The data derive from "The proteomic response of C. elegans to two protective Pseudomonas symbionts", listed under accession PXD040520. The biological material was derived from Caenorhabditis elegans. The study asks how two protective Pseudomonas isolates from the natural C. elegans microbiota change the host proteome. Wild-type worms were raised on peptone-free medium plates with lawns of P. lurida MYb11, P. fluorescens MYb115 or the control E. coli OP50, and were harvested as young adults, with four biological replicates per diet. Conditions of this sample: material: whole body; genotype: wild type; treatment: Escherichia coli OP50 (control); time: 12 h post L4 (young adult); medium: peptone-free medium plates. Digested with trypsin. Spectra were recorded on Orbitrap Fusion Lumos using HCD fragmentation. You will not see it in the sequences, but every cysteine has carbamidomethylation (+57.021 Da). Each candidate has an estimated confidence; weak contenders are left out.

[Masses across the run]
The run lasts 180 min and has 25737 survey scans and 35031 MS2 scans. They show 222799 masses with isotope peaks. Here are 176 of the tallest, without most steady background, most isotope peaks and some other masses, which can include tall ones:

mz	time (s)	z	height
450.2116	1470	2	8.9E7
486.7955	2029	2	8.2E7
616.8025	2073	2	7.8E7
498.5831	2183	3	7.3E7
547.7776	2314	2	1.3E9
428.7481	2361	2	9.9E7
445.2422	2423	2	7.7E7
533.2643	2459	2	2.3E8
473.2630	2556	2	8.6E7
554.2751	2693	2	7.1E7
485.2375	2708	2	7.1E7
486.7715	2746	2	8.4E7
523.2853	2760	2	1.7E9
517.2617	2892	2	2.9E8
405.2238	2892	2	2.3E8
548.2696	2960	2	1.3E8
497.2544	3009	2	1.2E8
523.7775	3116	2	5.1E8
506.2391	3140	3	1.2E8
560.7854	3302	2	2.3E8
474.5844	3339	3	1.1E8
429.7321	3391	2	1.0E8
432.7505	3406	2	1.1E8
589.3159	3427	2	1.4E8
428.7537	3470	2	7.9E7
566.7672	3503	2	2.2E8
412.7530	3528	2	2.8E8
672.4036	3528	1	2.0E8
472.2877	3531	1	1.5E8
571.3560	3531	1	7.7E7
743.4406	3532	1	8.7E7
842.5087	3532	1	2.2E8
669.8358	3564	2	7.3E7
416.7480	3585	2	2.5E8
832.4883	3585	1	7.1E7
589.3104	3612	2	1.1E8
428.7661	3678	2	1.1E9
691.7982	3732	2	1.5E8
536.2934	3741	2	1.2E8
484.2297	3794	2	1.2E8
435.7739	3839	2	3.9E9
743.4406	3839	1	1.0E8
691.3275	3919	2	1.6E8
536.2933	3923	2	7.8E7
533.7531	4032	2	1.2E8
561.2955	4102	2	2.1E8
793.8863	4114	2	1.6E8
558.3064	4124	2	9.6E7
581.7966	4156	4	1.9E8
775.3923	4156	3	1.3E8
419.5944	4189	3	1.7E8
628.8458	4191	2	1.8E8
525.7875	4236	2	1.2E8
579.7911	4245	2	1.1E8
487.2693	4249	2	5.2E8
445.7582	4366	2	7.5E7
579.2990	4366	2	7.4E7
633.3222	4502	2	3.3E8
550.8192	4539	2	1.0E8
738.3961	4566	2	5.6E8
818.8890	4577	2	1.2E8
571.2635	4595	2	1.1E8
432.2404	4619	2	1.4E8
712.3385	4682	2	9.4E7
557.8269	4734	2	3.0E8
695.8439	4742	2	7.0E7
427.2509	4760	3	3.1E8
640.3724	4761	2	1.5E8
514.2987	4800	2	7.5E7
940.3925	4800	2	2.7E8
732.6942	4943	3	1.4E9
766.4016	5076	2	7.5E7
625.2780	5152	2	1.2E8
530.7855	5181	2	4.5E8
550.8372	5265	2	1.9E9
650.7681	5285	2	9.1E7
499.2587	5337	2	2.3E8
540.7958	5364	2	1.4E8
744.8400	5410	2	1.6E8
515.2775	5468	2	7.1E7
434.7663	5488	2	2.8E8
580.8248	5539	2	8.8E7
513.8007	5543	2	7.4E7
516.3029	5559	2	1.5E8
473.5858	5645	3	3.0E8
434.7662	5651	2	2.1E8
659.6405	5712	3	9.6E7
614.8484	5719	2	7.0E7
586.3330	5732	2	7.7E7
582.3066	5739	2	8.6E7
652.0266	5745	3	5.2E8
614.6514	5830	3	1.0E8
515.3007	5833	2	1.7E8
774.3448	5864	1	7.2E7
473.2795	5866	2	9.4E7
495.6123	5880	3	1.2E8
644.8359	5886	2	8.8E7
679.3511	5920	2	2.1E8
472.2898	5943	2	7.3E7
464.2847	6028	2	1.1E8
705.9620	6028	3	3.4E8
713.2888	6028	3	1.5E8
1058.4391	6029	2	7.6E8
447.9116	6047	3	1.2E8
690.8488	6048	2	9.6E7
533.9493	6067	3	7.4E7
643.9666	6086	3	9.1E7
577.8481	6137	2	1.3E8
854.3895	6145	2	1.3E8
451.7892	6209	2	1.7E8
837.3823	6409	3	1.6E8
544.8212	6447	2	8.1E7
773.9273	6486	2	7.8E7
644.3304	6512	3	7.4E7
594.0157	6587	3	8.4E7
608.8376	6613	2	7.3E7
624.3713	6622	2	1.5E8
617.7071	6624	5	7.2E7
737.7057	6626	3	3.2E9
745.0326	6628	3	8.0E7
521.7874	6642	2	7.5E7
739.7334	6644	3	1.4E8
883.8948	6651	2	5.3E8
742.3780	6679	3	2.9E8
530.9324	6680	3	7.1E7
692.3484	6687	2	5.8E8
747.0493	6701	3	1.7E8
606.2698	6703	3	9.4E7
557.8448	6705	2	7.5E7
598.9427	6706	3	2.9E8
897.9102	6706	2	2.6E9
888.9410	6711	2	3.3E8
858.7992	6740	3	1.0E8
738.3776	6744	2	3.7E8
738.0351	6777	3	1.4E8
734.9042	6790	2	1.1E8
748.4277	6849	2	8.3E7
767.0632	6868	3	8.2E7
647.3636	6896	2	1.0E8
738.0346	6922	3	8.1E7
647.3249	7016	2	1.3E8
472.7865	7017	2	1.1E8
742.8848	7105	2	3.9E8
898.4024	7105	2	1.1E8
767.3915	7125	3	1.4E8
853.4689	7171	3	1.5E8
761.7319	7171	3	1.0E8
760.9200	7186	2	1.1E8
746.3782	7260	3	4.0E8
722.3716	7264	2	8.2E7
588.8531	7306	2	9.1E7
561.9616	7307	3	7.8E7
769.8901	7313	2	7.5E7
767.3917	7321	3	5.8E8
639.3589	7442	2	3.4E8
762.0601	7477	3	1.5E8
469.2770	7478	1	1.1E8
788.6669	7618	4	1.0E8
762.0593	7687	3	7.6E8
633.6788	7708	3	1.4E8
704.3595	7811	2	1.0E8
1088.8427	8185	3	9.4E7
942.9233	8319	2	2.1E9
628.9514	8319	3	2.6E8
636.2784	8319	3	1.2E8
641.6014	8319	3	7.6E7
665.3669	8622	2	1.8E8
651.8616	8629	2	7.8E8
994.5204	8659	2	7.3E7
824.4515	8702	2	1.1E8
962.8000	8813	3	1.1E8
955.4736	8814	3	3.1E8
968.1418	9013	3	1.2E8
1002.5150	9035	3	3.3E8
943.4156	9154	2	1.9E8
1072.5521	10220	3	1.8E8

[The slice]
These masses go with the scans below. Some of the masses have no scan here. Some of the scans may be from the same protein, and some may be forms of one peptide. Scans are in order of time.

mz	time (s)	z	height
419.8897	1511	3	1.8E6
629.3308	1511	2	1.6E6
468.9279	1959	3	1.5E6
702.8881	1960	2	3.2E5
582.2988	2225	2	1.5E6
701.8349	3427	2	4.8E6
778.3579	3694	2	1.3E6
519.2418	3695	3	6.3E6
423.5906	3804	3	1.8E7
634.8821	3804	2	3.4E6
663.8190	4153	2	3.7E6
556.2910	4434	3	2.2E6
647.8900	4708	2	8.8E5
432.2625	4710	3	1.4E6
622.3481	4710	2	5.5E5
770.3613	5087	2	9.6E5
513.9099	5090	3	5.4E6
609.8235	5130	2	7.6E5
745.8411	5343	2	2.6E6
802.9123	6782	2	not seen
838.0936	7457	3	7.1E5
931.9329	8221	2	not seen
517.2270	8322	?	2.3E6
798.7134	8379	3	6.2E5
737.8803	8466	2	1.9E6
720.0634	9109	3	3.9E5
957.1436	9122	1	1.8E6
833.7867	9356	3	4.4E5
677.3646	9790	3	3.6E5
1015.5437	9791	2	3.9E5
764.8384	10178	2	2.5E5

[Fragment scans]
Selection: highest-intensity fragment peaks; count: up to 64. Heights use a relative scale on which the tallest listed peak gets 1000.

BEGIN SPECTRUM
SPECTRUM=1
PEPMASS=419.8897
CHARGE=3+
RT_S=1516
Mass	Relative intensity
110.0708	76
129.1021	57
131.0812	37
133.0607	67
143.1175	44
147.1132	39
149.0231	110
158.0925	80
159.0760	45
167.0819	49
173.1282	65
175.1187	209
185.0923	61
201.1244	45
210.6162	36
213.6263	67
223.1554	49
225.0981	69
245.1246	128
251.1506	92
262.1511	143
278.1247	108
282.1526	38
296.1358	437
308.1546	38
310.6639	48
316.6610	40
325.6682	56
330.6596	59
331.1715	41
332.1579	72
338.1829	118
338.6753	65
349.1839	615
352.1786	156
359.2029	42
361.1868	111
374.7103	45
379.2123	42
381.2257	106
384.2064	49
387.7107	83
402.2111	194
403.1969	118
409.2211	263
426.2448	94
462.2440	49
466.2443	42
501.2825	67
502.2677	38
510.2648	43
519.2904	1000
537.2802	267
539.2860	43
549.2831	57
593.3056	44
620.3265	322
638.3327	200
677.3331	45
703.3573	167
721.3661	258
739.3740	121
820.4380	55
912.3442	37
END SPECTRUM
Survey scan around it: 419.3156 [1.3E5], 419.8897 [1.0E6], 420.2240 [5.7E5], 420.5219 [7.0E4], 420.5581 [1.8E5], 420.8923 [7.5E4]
Match: ASHIQTTVASSR, 99%
Ion assignments:
519.2904  y5
349.1839  y3
296.1358  b3
537.2802  b5
409.2211  b4
721.3661  b7-H2O
175.1187  y1
638.3327  b6
402.2111  y4-H2O
262.1511  y2
245.1246  y2-NH3
739.3740  b7
338.1829  internal SHI
403.1969  y4-NH3
361.1868  b7-H2O^2
278.1247  b3-H2O
381.2257  a4
251.1506  internal HI
158.0925  y1-NH3
110.0708  Imm-H
332.1579  y3-NH3
225.0981  internal SH
501.2825  y5-H2O
173.1282  internal TV-CO
820.4380  b8-H2O
223.1554  internal HI-CO
310.6639  b6-H2O^2
159.0760  b2
201.1244  internal TV
466.2443  internal SHIQ
379.2123  internal HIQ
331.1715  y3-H2O
502.2677  y5-NH3
131.0812  a2
210.6162  y4^2

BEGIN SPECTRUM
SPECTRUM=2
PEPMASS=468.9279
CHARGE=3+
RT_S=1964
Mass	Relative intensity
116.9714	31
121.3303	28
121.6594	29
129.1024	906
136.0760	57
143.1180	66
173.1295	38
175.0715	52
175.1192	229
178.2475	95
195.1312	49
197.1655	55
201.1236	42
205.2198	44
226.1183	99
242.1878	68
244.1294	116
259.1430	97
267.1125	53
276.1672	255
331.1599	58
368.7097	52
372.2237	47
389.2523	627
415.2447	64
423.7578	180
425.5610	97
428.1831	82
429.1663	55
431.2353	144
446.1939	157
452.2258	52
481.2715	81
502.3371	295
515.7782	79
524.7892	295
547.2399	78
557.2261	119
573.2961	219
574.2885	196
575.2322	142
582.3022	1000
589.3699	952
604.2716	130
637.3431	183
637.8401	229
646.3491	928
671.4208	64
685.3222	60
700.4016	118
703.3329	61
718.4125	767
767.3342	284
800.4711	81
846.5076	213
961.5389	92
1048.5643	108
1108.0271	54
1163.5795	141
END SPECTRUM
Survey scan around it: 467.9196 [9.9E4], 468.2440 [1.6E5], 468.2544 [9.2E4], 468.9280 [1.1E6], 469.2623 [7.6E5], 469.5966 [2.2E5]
Match: IKDSDKESIITR, 99%
Ion assignments:
582.3022  y10^2
589.3699  y5
646.3491  y11^2
718.4125  y6
389.2523  y3
502.3371  y4
524.7892  y9^2
276.1672  y2
637.8401  y11-NH3^2
175.1192  y1
573.2961  y10-H2O^2
846.5076  y7
637.3431  y11-H2O^2
423.7578  y7^2
431.2353  y11^3
700.4016  y6-H2O
244.1294  internal KD
1048.5643  y9
259.1430  y2-NH3
961.5389  y8
481.2715  y8^2
515.7782  y9-H2O^2
242.1878  b2
415.2447  y7-NH3^2
331.1599  internal KDS
452.2258  b8^2
195.1312  y3^2
372.2237  y3-NH3
201.1236  internal SI
173.1295  internal SI-CO

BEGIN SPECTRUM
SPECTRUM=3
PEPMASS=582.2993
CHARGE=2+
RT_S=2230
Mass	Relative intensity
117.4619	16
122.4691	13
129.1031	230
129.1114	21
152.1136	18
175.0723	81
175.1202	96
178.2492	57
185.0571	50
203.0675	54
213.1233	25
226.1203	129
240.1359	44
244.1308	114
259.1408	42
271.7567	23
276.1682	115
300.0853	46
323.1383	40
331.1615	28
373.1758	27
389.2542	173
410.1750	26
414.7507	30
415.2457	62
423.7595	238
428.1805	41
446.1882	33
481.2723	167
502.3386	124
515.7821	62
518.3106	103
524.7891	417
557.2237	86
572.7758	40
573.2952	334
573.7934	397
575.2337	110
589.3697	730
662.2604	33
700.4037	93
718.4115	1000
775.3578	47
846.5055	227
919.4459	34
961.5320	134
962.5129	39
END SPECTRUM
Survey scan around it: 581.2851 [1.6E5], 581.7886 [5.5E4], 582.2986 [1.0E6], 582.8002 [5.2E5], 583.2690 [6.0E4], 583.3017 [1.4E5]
Relative to scan 2, this peptide measures about 241.18 Da lighter. The peaks in common include scan 2's y4, y5, y6, y7, y7^2, y8, y8^2 and y9^2.
Match: DSDKESIITR, 99%
Ion assignments:
718.4115  y6
589.3697  y5
524.7891  y9^2
573.7934  precursor-NH3^2
573.2952  precursor-H2O^2
423.7595  y7^2
846.5055  y7
389.2542  y3
481.2723  y8^2
961.5320  y8
502.3386  y4
276.1682  y2
244.1308  internal DK
575.2337  b5
175.1202  y1
700.4037  y6-H2O
557.2237  b5-H2O
175.0723  a2
415.2457  y7-NH3^2
515.7821  y9-H2O^2
203.0675  b2
185.0571  b2-H2O
775.3578  b7
300.0853  b3-H2O
259.1408  y2-NH3
428.1805  b4-H2O
662.2604  b6
446.1882  b4
414.7507  y7-H2O^2
331.1615  internal SDK
373.1758  internal DKE

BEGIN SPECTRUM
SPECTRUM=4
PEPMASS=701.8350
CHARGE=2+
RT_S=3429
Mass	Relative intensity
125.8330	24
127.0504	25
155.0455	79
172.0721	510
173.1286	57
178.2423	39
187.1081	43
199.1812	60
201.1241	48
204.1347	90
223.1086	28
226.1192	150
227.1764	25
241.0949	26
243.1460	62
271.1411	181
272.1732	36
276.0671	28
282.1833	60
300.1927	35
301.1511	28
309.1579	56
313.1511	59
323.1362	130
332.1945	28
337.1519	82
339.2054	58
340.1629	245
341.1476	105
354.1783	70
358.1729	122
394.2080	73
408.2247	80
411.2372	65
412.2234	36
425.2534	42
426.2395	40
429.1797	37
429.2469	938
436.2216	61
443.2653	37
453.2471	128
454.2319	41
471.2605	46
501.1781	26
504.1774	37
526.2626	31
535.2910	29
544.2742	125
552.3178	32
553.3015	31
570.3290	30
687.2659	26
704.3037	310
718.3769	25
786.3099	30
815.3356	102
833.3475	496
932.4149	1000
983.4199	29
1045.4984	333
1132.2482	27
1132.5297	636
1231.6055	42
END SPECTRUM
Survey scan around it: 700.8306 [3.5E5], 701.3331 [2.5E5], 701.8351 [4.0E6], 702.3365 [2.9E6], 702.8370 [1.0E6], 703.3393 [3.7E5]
Match: GNVSIVECDPQGK, 99%
Ion assignments:
932.4149  y8
429.2469  y4
1132.5297  y10
172.0721  b2
833.3475  y7
1045.4984  y9
704.3037  y6
340.1629  b4-H2O
271.1411  b3
226.1192  internal PQ
453.2471  b5-H2O
544.2742  y5
358.1729  b4
341.1476  b4-NH3
815.3356  y7-H2O
204.1347  y2
155.0455  b2-NH3
411.2372  y4-H2O
243.1460  a3
282.1833  internal VSI-H2O
173.1286  internal SI-CO
201.1241  internal SI
471.2605  b5
187.1081  y2-NH3
1231.6055  y11
454.2319  b5-NH3
443.2653  a5
504.1774  internal VECD
412.2234  y4-NH3
300.1927  internal VSI
552.3178  b6-H2O
526.2626  y5-H2O
553.3015  b6-NH3
570.3290  b6
276.0671  internal CD
301.1511  internal NVS
332.1945  y3
501.1781  internal CDPQ

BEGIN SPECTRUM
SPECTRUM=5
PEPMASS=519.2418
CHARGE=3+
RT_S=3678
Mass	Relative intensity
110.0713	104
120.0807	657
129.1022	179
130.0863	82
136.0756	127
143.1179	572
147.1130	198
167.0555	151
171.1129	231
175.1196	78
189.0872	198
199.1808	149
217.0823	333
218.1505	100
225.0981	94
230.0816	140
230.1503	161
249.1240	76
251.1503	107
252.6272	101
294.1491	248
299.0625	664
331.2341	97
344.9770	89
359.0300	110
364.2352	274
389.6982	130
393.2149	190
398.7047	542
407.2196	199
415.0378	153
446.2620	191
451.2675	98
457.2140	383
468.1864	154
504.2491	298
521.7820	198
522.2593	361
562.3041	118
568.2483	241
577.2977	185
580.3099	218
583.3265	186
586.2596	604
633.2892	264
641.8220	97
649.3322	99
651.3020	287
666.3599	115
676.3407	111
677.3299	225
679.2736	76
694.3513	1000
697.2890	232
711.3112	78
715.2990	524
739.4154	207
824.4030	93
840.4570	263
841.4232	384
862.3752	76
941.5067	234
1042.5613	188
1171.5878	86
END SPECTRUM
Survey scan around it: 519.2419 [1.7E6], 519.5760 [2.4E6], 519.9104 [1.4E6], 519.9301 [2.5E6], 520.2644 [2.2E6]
Match: LIHSENFEEYM[Oxidation]K, 99%
Ion assignments:
694.3513  b6
120.0807  Imm-F
586.2596  y4
715.2990  y5
841.4232  b7
457.2140  y3
522.2593  y4-CH4SO
217.0823  internal SE
651.3020  y5-CH4SO
364.2352  b3
294.1491  y2
568.2483  y4-H2O
697.2890  y5-H2O
677.3299  b6-NH3
580.3099  b5
147.1130  y1
189.0872  internal SE-CO
393.2149  y3-CH4SO
129.1022  y1-H2O
230.1503  y2-CH4SO
468.1864  internal HSEN
199.1808  a2
136.0756  Imm-Y
562.3041  b5-H2O
666.3599  a6
676.3407  b6-H2O
251.1503  internal IH
110.0713  Imm-H
451.2675  b4
225.0981  internal HS
824.4030  b7-NH3
130.0863  y1-NH3
862.3752  y6

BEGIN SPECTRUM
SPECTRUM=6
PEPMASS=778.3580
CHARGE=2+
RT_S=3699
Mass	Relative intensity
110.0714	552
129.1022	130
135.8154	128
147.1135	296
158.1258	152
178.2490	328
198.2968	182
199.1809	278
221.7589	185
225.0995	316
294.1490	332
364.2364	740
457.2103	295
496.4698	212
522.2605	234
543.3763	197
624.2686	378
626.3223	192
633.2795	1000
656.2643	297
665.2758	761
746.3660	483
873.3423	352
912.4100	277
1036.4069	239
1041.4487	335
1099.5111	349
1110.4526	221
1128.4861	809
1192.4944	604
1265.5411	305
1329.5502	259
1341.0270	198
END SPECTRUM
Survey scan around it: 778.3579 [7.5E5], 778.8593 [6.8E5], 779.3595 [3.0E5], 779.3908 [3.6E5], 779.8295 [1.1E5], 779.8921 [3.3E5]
Same neutral mass as scan 5, at another charge and at about the same time. The peaks in common include that scan's b3, y1, y2 and y3.
Match: LIHSENFEEYM[Oxidation]K, 90%
Ion assignments:
633.2795  y10-CH4SO^2
1128.4861  y9-CH4SO
665.2758  y10^2
364.2364  b3
1192.4944  y9
110.0714  Imm-H
746.3660  precursor-CH4SO^2
1099.5111  b9
294.1490  y2
225.0995  internal HS
1265.5411  y10-CH4SO
656.2643  y10-H2O^2
147.1135  y1
457.2103  y3
199.1809  a2
912.4100  y7-CH4SO
1329.5502  y10
522.2605  y4-CH4SO
129.1022  y1-H2O

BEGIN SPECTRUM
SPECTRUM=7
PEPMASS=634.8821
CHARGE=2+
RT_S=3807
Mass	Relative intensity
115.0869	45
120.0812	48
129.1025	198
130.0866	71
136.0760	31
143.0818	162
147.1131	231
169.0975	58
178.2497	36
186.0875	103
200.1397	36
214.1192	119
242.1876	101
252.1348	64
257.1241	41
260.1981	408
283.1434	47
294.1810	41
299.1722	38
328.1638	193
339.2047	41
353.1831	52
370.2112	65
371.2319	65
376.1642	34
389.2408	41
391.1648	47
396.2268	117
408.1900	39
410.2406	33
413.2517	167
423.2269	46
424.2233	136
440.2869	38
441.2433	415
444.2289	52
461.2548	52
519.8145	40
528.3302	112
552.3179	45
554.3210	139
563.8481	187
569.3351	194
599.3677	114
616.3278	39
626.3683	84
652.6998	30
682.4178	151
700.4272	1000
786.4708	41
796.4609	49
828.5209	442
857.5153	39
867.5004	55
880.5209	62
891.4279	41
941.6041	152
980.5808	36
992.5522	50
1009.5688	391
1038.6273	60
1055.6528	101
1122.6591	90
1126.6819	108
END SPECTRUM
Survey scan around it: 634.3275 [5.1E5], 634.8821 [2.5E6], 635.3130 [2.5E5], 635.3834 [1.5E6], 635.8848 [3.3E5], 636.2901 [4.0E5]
Match: AAANLKPTLEIK, 99%
Ion assignments:
700.4272  y6
828.5209  y7
441.2433  b5
260.1981  y2
1009.5688  b10
147.1131  y1
129.1025  y1-H2O
569.3351  b6
328.1638  b4
563.8481  y10^2
413.2517  a5
143.0818  b2
941.6041  y8
682.4178  y6-H2O
554.3210  internal PTLEI
424.2233  b5-NH3
214.1192  b3
599.3677  y11^2
528.3302  y9^2
1126.6819  y10
186.0875  internal AN
1055.6528  y9
242.1876  y2-H2O
1122.6591  b11
626.3683  precursor-NH3^2
130.0866  y1-NH3
371.2319  y3-H2O
370.2112  internal AANL
880.5209  b9
1038.6273  y9-NH3
992.5522  b10-NH3
115.0869  a2
552.3179  b6-NH3
389.2408  y3
257.1241  internal AAN
519.8145  y9-NH3^2
440.2869  internal LKPT
299.1722  internal ANL

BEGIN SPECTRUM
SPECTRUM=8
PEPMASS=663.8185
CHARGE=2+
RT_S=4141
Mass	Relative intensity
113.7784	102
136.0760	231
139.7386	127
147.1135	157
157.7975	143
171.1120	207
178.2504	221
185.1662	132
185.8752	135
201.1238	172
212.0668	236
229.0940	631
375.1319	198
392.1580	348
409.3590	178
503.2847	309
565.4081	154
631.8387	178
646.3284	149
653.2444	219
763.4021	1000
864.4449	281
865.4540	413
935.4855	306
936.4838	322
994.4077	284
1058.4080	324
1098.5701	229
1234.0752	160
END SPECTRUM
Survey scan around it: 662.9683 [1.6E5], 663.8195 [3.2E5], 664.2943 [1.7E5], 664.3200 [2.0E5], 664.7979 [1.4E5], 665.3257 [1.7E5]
Match: NNYATPYLQDK, 99%
Ion assignments:
763.4021  y6
229.0940  b2
392.1580  b3
936.4838  y8 M+1
503.2847  y4
935.4855  y8
864.4449  y7
212.0668  b2-NH3
136.0760  Imm-Y
375.1319  b3-NH3
147.1135  y1

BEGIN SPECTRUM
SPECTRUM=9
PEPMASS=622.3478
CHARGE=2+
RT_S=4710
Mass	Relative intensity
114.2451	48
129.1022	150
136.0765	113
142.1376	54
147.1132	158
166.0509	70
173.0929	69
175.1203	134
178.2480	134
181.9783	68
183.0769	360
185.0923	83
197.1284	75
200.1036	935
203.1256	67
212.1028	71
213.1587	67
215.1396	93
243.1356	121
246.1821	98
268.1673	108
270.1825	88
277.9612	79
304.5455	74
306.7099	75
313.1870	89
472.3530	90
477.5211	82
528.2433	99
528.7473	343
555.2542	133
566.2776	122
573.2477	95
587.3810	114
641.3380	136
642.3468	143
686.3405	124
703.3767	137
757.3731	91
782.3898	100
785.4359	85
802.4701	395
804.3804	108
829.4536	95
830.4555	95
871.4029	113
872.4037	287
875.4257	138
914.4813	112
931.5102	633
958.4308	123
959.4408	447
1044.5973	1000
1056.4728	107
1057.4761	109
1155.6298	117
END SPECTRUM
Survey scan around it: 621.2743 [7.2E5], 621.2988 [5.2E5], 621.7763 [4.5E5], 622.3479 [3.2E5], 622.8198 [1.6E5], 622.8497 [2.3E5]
Match: AQIENTDLIVK, 99%
Ion assignments:
1044.5973  y9
200.1036  b2
931.5102  y8
802.4701  y7
183.0769  b2-NH3
147.1132  y1
129.1022  y1-H2O
243.1356  internal IE
1155.6298  y10-NH3
587.3810  y5
914.4813  y8-NH3
246.1821  y2
215.1396  internal IE-CO
472.3530  y4
313.1870  b3
785.4359  y7-NH3
213.1587  internal IV

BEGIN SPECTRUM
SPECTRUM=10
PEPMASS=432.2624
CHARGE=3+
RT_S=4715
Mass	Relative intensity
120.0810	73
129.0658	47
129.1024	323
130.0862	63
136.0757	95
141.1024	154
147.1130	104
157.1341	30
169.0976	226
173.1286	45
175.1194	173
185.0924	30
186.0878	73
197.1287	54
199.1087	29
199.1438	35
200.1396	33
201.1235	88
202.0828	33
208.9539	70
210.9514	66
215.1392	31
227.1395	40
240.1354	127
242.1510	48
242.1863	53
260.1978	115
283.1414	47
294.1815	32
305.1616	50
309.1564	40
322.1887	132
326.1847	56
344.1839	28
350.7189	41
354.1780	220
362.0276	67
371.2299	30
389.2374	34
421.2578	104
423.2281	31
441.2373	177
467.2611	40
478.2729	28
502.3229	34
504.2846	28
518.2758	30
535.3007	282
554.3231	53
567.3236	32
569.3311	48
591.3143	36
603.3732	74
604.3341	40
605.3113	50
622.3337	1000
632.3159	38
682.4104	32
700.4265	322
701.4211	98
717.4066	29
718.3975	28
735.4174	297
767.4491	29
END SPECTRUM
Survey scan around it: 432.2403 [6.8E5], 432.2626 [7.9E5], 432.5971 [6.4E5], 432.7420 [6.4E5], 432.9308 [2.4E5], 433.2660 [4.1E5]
Relative to scan 7, the neutral mass is about 26.02 Da heavier. The peaks in common include scan 7's y1, y2, y3 and y6. Shifted by that mass: that scan's b2 to 169.0976, b3 to 240.1354, b4 to 354.1780, b5 to 467.2611.
Match: [Delta:H(2)C(2)]-AAANLKPTLEIK, 90%
Ion assignments:
129.1024  y1-H2O
700.4265  y6
169.0976  b2
354.1780  b4
441.2373  internal PTLE
141.1024  a2
240.1354  b3
260.1978  y2
147.1130  y1
603.3732  y5
130.0862  y1-NH3
326.1847  a4
242.1863  y2-H2O
554.3231  internal PTLEI
350.7189  y6^2
467.2611  b5
389.2374  y3
502.3229  y4
682.4104  y6-H2O
371.2299  y3-H2O
344.1839  internal TLE

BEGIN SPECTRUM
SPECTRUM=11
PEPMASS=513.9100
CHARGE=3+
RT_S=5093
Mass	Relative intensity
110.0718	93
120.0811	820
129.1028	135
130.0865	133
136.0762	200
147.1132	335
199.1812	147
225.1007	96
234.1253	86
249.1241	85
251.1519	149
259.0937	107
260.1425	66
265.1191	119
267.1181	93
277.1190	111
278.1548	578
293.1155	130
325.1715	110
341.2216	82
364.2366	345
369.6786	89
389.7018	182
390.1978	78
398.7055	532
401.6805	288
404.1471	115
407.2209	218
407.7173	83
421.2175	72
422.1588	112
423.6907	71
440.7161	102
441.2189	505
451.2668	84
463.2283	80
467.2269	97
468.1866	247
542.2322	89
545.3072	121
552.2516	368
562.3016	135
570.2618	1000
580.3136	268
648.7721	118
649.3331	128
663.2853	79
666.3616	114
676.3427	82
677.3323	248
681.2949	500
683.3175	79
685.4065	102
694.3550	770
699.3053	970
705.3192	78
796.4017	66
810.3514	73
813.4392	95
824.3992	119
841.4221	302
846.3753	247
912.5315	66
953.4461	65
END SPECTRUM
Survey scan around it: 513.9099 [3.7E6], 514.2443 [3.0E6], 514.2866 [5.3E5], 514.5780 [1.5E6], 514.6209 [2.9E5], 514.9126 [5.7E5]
Compared with scan 6, the neutral mass is about 15.99 Da lighter. Shared peaks include that scan's b3 and y1. Shifted by that mass: that scan's y2 to 278.1548, y3 to 441.2189.
Match: LIHSENFEEYMK, 98%
Ion assignments:
570.2618  y4
699.3053  y5
120.0811  Imm-F
694.3550  b6
278.1548  y2
441.2189  y3
681.2949  y5-H2O
552.2516  y4-H2O
364.2366  b3
147.1132  y1
841.4221  b7
580.3136  b5
677.3323  b6-NH3
468.1866  internal HSEN
846.3753  y6
136.0762  Imm-Y
251.1519  internal IH
199.1812  a2
562.3016  b5-H2O
129.1028  y1-H2O
130.0865  y1-NH3
293.1155  internal EY
824.3992  b7-NH3
265.1191  internal EY-CO
648.7721  y10-NH3^2
404.1471  internal EEY-H2O
666.3616  a6
422.1588  internal EEY
277.1190  y4-NH3^2
259.0937  internal EE
467.2269  internal IHSE
225.1007  internal HS
110.0718  Imm-H
451.2668  b4
676.3427  b6-H2O
421.2175  b7^2
423.6907  y6^2
260.1425  y2-H2O
953.4461  b8-NH3

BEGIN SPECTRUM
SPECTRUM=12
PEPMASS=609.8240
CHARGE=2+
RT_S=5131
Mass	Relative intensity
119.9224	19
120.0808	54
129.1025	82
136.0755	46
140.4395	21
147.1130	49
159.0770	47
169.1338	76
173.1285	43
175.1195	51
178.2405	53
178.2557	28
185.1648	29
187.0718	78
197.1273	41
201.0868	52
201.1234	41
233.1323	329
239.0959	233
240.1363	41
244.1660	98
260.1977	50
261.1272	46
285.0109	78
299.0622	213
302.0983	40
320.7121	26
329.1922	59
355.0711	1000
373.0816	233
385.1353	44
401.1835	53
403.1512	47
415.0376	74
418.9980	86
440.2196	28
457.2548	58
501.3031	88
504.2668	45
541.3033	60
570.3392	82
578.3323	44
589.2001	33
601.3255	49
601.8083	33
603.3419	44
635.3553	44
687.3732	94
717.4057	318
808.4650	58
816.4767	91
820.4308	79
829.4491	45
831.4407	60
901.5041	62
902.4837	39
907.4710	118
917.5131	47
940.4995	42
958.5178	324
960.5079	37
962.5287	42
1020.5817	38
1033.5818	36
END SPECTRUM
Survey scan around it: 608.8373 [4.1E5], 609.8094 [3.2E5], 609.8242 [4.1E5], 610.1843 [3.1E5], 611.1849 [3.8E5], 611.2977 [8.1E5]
Match: M[Oxidation]IGTLADIGSPK, 99%
Ion assignments:
233.1323  a2
958.5178  y10
244.1660  y2
687.3732  y7
501.3031  y5
129.1025  y1-H2O
901.5041  y9
831.4407  b8
401.1835  b4-H2O
147.1130  y1
261.1272  b2
940.4995  y10-H2O
197.1273  b2-CH4SO

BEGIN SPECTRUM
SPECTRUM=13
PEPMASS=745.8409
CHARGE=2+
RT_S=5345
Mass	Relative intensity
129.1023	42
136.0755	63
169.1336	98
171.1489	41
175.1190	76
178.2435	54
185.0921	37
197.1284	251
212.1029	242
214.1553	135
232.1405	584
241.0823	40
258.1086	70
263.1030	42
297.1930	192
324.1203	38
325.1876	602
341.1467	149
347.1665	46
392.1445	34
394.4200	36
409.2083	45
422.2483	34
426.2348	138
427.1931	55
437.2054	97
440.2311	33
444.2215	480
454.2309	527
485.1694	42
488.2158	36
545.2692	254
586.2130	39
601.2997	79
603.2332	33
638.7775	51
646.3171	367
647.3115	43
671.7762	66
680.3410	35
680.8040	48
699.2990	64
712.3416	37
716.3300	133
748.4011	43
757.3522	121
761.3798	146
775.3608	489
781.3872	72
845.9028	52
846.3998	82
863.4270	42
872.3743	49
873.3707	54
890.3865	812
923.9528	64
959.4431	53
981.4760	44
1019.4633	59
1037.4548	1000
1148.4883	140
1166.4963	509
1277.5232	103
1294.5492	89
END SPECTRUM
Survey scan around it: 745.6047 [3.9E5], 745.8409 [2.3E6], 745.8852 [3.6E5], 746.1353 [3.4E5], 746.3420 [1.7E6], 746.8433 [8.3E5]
Match: [Delta:H(2)C(2)]-LGQEFDETTPDGR, 90%
Ion assignments:
1037.4548  y9
890.3865  y8
325.1876  b3
232.1405  y2
454.2309  b4
1166.4963  y10
775.3608  y7
444.2215  y4
646.3171  y6
545.2692  y5
197.1284  b2
297.1930  a3
1148.4883  y10-H2O
426.2348  a4
716.3300  b6
757.3522  y7-H2O
1277.5232  y11-NH3
169.1336  a2
437.2054  b4-NH3
1294.5492  y11
601.2997  b5
175.1190  y1
258.1086  internal QE
699.2990  b6-NH3
427.1931  y4-NH3
873.3707  y8-H2O M+1
638.7775  y11-H2O^2
872.3743  y8-H2O
347.1665  y3
263.1030  internal FD
392.1445  internal EFD

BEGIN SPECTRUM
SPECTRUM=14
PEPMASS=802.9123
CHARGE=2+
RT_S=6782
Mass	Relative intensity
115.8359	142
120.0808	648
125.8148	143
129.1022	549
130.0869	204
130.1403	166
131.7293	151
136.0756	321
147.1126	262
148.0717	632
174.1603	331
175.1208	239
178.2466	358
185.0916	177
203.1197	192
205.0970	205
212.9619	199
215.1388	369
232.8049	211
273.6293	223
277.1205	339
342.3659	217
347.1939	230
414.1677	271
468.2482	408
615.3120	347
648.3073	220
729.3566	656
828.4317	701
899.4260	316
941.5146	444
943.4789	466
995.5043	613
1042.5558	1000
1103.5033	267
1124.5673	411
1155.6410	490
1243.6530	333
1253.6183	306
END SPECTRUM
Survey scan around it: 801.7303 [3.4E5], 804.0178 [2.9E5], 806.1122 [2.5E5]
Match: SSSTSLTLVNFYGTK, 99%
Ion assignments:
1042.5558  y9
828.4317  y7
729.3566  y6
120.0808  Imm-F
129.1022  y1-H2O
1155.6410  y10
941.5146  y8
468.2482  y4
615.3120  y5
136.0756  Imm-Y
147.1126  y1
130.0869  y1-NH3

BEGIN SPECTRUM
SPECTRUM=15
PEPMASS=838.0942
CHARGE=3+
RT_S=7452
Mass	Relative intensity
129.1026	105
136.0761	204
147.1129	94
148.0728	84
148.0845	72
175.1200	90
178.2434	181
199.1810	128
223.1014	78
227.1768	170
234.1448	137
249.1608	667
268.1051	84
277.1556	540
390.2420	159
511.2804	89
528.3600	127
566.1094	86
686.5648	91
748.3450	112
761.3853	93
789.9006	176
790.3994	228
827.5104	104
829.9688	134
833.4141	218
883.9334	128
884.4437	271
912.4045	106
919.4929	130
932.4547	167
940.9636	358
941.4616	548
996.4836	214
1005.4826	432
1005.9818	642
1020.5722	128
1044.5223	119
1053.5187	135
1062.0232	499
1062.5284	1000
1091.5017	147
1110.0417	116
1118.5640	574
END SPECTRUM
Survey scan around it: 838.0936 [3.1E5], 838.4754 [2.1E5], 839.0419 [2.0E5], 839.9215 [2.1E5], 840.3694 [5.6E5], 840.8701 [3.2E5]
Match: YIILENTSGSVAEDVSNFEIRR, 90%
Ion assignments:
1062.5284  y19^2 M+1
249.1608  a2
1005.9818  y18^2 M+1
1118.5640  y20^2
941.4616  y17^2 M+1
277.1556  b2
1062.0232  y19^2
1005.4826  y18^2
940.9636  y17^2
790.3994  y14^2 M+1
833.4141  y15^2
996.4836  y18-H2O^2
136.0761  Imm-Y
789.9006  y14^2
227.1768  internal II
932.4547  y17-NH3^2
390.2420  b3
1053.5187  y19-NH3^2
883.9334  y16^2
1020.5722  y8
199.1810  internal II-CO
1110.0417  y20-NH3^2
761.3853  y13^2
175.1200  y1

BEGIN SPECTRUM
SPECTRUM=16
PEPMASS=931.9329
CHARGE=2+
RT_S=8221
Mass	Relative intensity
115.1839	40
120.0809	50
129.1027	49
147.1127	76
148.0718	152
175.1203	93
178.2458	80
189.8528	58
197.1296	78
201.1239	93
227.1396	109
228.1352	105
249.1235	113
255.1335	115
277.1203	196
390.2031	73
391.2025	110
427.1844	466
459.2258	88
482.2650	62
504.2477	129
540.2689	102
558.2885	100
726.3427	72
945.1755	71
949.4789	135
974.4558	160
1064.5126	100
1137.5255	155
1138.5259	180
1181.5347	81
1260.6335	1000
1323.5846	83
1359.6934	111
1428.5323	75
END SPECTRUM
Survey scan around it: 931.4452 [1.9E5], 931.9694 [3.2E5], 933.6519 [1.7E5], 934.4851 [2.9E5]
Match: [Delta:H(2)C(2)]-VEGDLWYSNQYSTFK, 90%
Ion assignments:
427.1844  b4
1138.5259  y9 M+1
974.4558  y8
1137.5255  y9
255.1335  b2
227.1396  a2
540.2689  b5
1323.5846  y10
147.1127  y1
726.3427  b6
482.2650  y4
120.0809  Imm-F
129.1027  y1-H2O

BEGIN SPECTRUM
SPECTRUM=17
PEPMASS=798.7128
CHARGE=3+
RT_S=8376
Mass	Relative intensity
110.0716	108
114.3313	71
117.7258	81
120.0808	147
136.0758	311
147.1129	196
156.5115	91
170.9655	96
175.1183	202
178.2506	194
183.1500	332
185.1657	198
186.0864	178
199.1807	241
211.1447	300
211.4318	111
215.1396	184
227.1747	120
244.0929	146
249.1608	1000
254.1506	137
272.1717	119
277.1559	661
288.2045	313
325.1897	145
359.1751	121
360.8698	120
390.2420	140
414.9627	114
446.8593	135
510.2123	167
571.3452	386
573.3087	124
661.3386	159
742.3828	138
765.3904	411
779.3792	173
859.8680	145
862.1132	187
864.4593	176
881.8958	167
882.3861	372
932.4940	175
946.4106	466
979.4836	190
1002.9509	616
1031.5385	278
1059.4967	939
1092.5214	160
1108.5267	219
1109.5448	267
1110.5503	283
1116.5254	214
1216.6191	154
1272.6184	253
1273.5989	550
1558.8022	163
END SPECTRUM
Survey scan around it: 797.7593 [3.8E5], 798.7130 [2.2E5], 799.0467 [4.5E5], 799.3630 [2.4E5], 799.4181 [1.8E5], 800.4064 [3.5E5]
Match: YIILENTSGSVAEDVSNFEIR + a potassium ion in place of a proton (+37.956 Da) (site open), 40%
Ion assignments:
249.1608  a2
1059.4967  y19^2
277.1559  b2
1002.9509  y18^2
946.4106  y17^2
765.3904  y6
288.2045  y2
136.0758  Imm-Y
199.1807  internal II-CO
1108.5267  y9
175.1183  y1
979.4836  y8
864.4593  y7
661.3386  y5-NH3
120.0808  Imm-F
390.2420  b3
227.1747  internal II

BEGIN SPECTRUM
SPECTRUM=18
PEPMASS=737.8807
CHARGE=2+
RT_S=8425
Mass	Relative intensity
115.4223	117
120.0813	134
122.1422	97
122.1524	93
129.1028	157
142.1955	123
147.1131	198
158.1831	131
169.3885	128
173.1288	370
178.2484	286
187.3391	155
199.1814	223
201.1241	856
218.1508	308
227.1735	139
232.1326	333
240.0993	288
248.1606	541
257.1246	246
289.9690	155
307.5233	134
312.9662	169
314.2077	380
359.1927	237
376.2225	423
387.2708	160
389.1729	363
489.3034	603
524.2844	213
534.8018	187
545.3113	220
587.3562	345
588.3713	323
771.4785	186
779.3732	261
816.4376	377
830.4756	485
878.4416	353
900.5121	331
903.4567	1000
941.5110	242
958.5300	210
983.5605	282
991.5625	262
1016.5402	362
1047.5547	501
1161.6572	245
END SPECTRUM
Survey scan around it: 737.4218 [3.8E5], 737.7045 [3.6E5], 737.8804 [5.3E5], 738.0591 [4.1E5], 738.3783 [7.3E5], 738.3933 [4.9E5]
Match: not identified

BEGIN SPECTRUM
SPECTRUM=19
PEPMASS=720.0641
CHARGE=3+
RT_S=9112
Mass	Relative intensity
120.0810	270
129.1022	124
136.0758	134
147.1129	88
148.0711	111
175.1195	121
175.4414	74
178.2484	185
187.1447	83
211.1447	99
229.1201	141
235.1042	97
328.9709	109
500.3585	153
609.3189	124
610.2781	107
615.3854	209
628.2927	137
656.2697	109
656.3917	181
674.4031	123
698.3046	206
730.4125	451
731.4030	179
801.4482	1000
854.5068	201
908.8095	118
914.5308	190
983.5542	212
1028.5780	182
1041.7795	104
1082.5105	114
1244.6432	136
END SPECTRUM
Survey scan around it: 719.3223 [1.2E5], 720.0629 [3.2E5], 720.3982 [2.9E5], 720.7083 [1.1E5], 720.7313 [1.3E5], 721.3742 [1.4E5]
Match: KTPLDTVVEFNIADDLLVR, 99%
Ion assignments:
801.4482  y7
730.4125  y6
120.0810  Imm-F
983.5542  b9
615.3854  y5
854.5068  b8
914.5308  y8
1028.5780  y9
500.3585  y4
229.1201  internal LD
1244.6432  b11
175.1195  y1
211.1447  internal PL

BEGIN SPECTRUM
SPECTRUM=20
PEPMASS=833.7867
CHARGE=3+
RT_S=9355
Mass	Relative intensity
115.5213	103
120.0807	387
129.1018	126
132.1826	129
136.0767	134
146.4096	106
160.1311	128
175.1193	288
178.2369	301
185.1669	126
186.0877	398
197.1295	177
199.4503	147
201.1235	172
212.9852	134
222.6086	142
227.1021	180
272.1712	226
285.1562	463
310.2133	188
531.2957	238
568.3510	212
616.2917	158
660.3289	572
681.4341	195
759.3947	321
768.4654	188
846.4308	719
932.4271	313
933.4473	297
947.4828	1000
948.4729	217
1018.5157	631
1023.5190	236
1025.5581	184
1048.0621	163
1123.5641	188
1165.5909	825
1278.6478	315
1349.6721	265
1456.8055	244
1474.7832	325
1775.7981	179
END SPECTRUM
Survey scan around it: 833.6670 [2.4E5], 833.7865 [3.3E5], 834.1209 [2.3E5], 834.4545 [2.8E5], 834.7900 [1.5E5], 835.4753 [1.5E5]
Match: GQVIGLISQEPVLFATSVEENIR, 99%
Ion assignments:
947.4828  y8
1165.5909  y10
846.4308  y7
1018.5157  y9
660.3289  y5
285.1562  b3
186.0877  b2
120.0807  Imm-F
1474.7832  y13
759.3947  y6
1278.6478  y11
175.1193  y1
1456.8055  y13-H2O
531.2957  y4
568.3510  b6
681.4341  b7
768.4654  b8
310.2133  internal PVL
1025.5581  b10
227.1021  internal EP
197.1295  internal PV
201.1235  internal IS

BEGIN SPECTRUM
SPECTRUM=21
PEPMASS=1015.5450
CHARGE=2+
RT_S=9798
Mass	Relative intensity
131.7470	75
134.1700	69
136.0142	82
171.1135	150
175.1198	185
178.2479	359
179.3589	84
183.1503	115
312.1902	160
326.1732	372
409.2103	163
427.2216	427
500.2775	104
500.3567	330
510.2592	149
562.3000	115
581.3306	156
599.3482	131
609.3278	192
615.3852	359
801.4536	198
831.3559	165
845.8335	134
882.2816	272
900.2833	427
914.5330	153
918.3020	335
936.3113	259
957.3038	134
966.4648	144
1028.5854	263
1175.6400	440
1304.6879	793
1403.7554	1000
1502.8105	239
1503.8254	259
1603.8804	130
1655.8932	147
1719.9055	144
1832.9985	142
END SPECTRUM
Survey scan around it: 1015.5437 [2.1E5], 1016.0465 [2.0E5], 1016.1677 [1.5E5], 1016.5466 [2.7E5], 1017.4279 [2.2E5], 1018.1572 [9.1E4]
Compared with scan 19, the neutral mass is about 128.10 Da lighter. Recurring here: that scan's y1, y4, y5, y7, y8 and y9.
Match: TPLDTVVEFNIADDLLVR, 99%
Ion assignments:
1403.7554  y12
1304.6879  y11
1175.6400  y10
427.2216  b4
326.1732  internal PLD
615.3852  y5
500.3567  y4
1028.5854  y9
1503.8254  y13 M+1
1502.8105  y13
801.4536  y7
609.3278  b6-H2O
175.1198  y1
409.2103  b4-H2O
312.1902  b3
914.5330  y8
171.1135  a2
510.2592  b5-H2O
1603.8804  y14

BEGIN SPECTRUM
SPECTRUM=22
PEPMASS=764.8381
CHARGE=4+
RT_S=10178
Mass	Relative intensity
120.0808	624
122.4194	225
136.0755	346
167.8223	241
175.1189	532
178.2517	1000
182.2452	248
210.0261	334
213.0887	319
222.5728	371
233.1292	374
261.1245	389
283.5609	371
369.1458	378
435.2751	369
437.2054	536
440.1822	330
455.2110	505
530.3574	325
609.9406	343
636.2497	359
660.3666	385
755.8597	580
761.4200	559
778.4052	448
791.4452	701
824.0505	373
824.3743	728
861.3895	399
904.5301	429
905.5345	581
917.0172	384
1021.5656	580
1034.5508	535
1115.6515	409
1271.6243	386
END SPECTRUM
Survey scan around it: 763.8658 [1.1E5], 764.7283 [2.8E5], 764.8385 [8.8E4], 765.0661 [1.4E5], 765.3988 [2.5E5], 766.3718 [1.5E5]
Match: no confident match

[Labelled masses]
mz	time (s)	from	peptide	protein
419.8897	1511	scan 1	ASHIQTTVASSR	ifb-2
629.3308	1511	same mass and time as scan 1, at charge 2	ASHIQTTVASSR	ifb-2
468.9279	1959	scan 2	IKDSDKESIITR	lbp-6
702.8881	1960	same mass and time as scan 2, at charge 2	IKDSDKESIITR	lbp-6
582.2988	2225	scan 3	DSDKESIITR	lbp-6
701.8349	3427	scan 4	GNVSIVECDPQGK	ifb-2
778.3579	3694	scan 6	LIHSENFEEYM[Oxidation]K	lbp-6
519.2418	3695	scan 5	LIHSENFEEYM[Oxidation]K	lbp-6
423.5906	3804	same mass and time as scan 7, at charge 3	AAANLKPTLEIK	lbp-6
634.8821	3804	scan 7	AAANLKPTLEIK	lbp-6
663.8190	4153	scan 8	NNYATPYLQDK	cpr-5
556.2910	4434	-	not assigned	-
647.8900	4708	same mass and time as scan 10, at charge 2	[Delta:H(2)C(2)]-AAANLKPTLEIK	lbp-6
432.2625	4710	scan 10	[Delta:H(2)C(2)]-AAANLKPTLEIK	lbp-6
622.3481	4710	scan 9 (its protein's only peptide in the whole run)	AQIENTDLIVK	cmtr-1 (rests on one peptide)
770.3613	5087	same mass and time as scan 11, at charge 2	LIHSENFEEYMK	lbp-6
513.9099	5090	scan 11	LIHSENFEEYMK	lbp-6
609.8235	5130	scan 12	M[Oxidation]IGTLADIGSPK	CUB-like domain-containing protein (O02362)
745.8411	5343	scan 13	[Delta:H(2)C(2)]-LGQEFDETTPDGR	lbp-6
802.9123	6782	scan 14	SSSTSLTLVNFYGTK	CUB-like domain-containing protein (O02362)
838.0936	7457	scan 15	YIILENTSGSVAEDVSNFEIRR	ifb-2
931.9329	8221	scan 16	[Delta:H(2)C(2)]-VEGDLWYSNQYSTFK	lbp-6
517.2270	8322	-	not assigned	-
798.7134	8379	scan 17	YIILENTSGSVAEDVSNFEIR plus a potassium ion in place of a proton (+37.956 Da), site not determined (only a guess)	ifb-2, if the peptide is right
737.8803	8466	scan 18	not assigned	-
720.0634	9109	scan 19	KTPLDTVVEFNIADDLLVR	let-754
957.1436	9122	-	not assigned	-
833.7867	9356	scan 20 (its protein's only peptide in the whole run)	GQVIGLISQEPVLFATSVEENIR	haf-6 (rests on one peptide)
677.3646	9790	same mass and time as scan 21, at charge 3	TPLDTVVEFNIADDLLVR	let-754
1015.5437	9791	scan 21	TPLDTVVEFNIADDLLVR	let-754
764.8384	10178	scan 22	not assigned	-

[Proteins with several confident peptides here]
- Scans 1, 4 and 15: 3 peptides of Intermediate filament protein ifb-2 (ifb-2, Q19286). These scans cover residues 430-464 and 532-543 of its 543 residues. Scan 17 may belong here too.
- Scans 2, 3, 5, 6, 7, 10, 11, 13 and 16: 6 peptides of Fatty acid-binding protein homolog 6 (lbp-6, O01812). These scans cover residues 11-22, 33-59, 67-79 and 99-110 of its 135 residues.
- Scans 12 and 14: 2 peptides of CUB-like domain-containing protein (CELE_F35E12.10, O02362). These scans cover residues 201-212 and 217-231 of its 487 residues.
- Scans 19 and 21: 2 peptides of Adenylate kinase (let-754, P34346). These scans cover residues 130-148 of its 251 residues.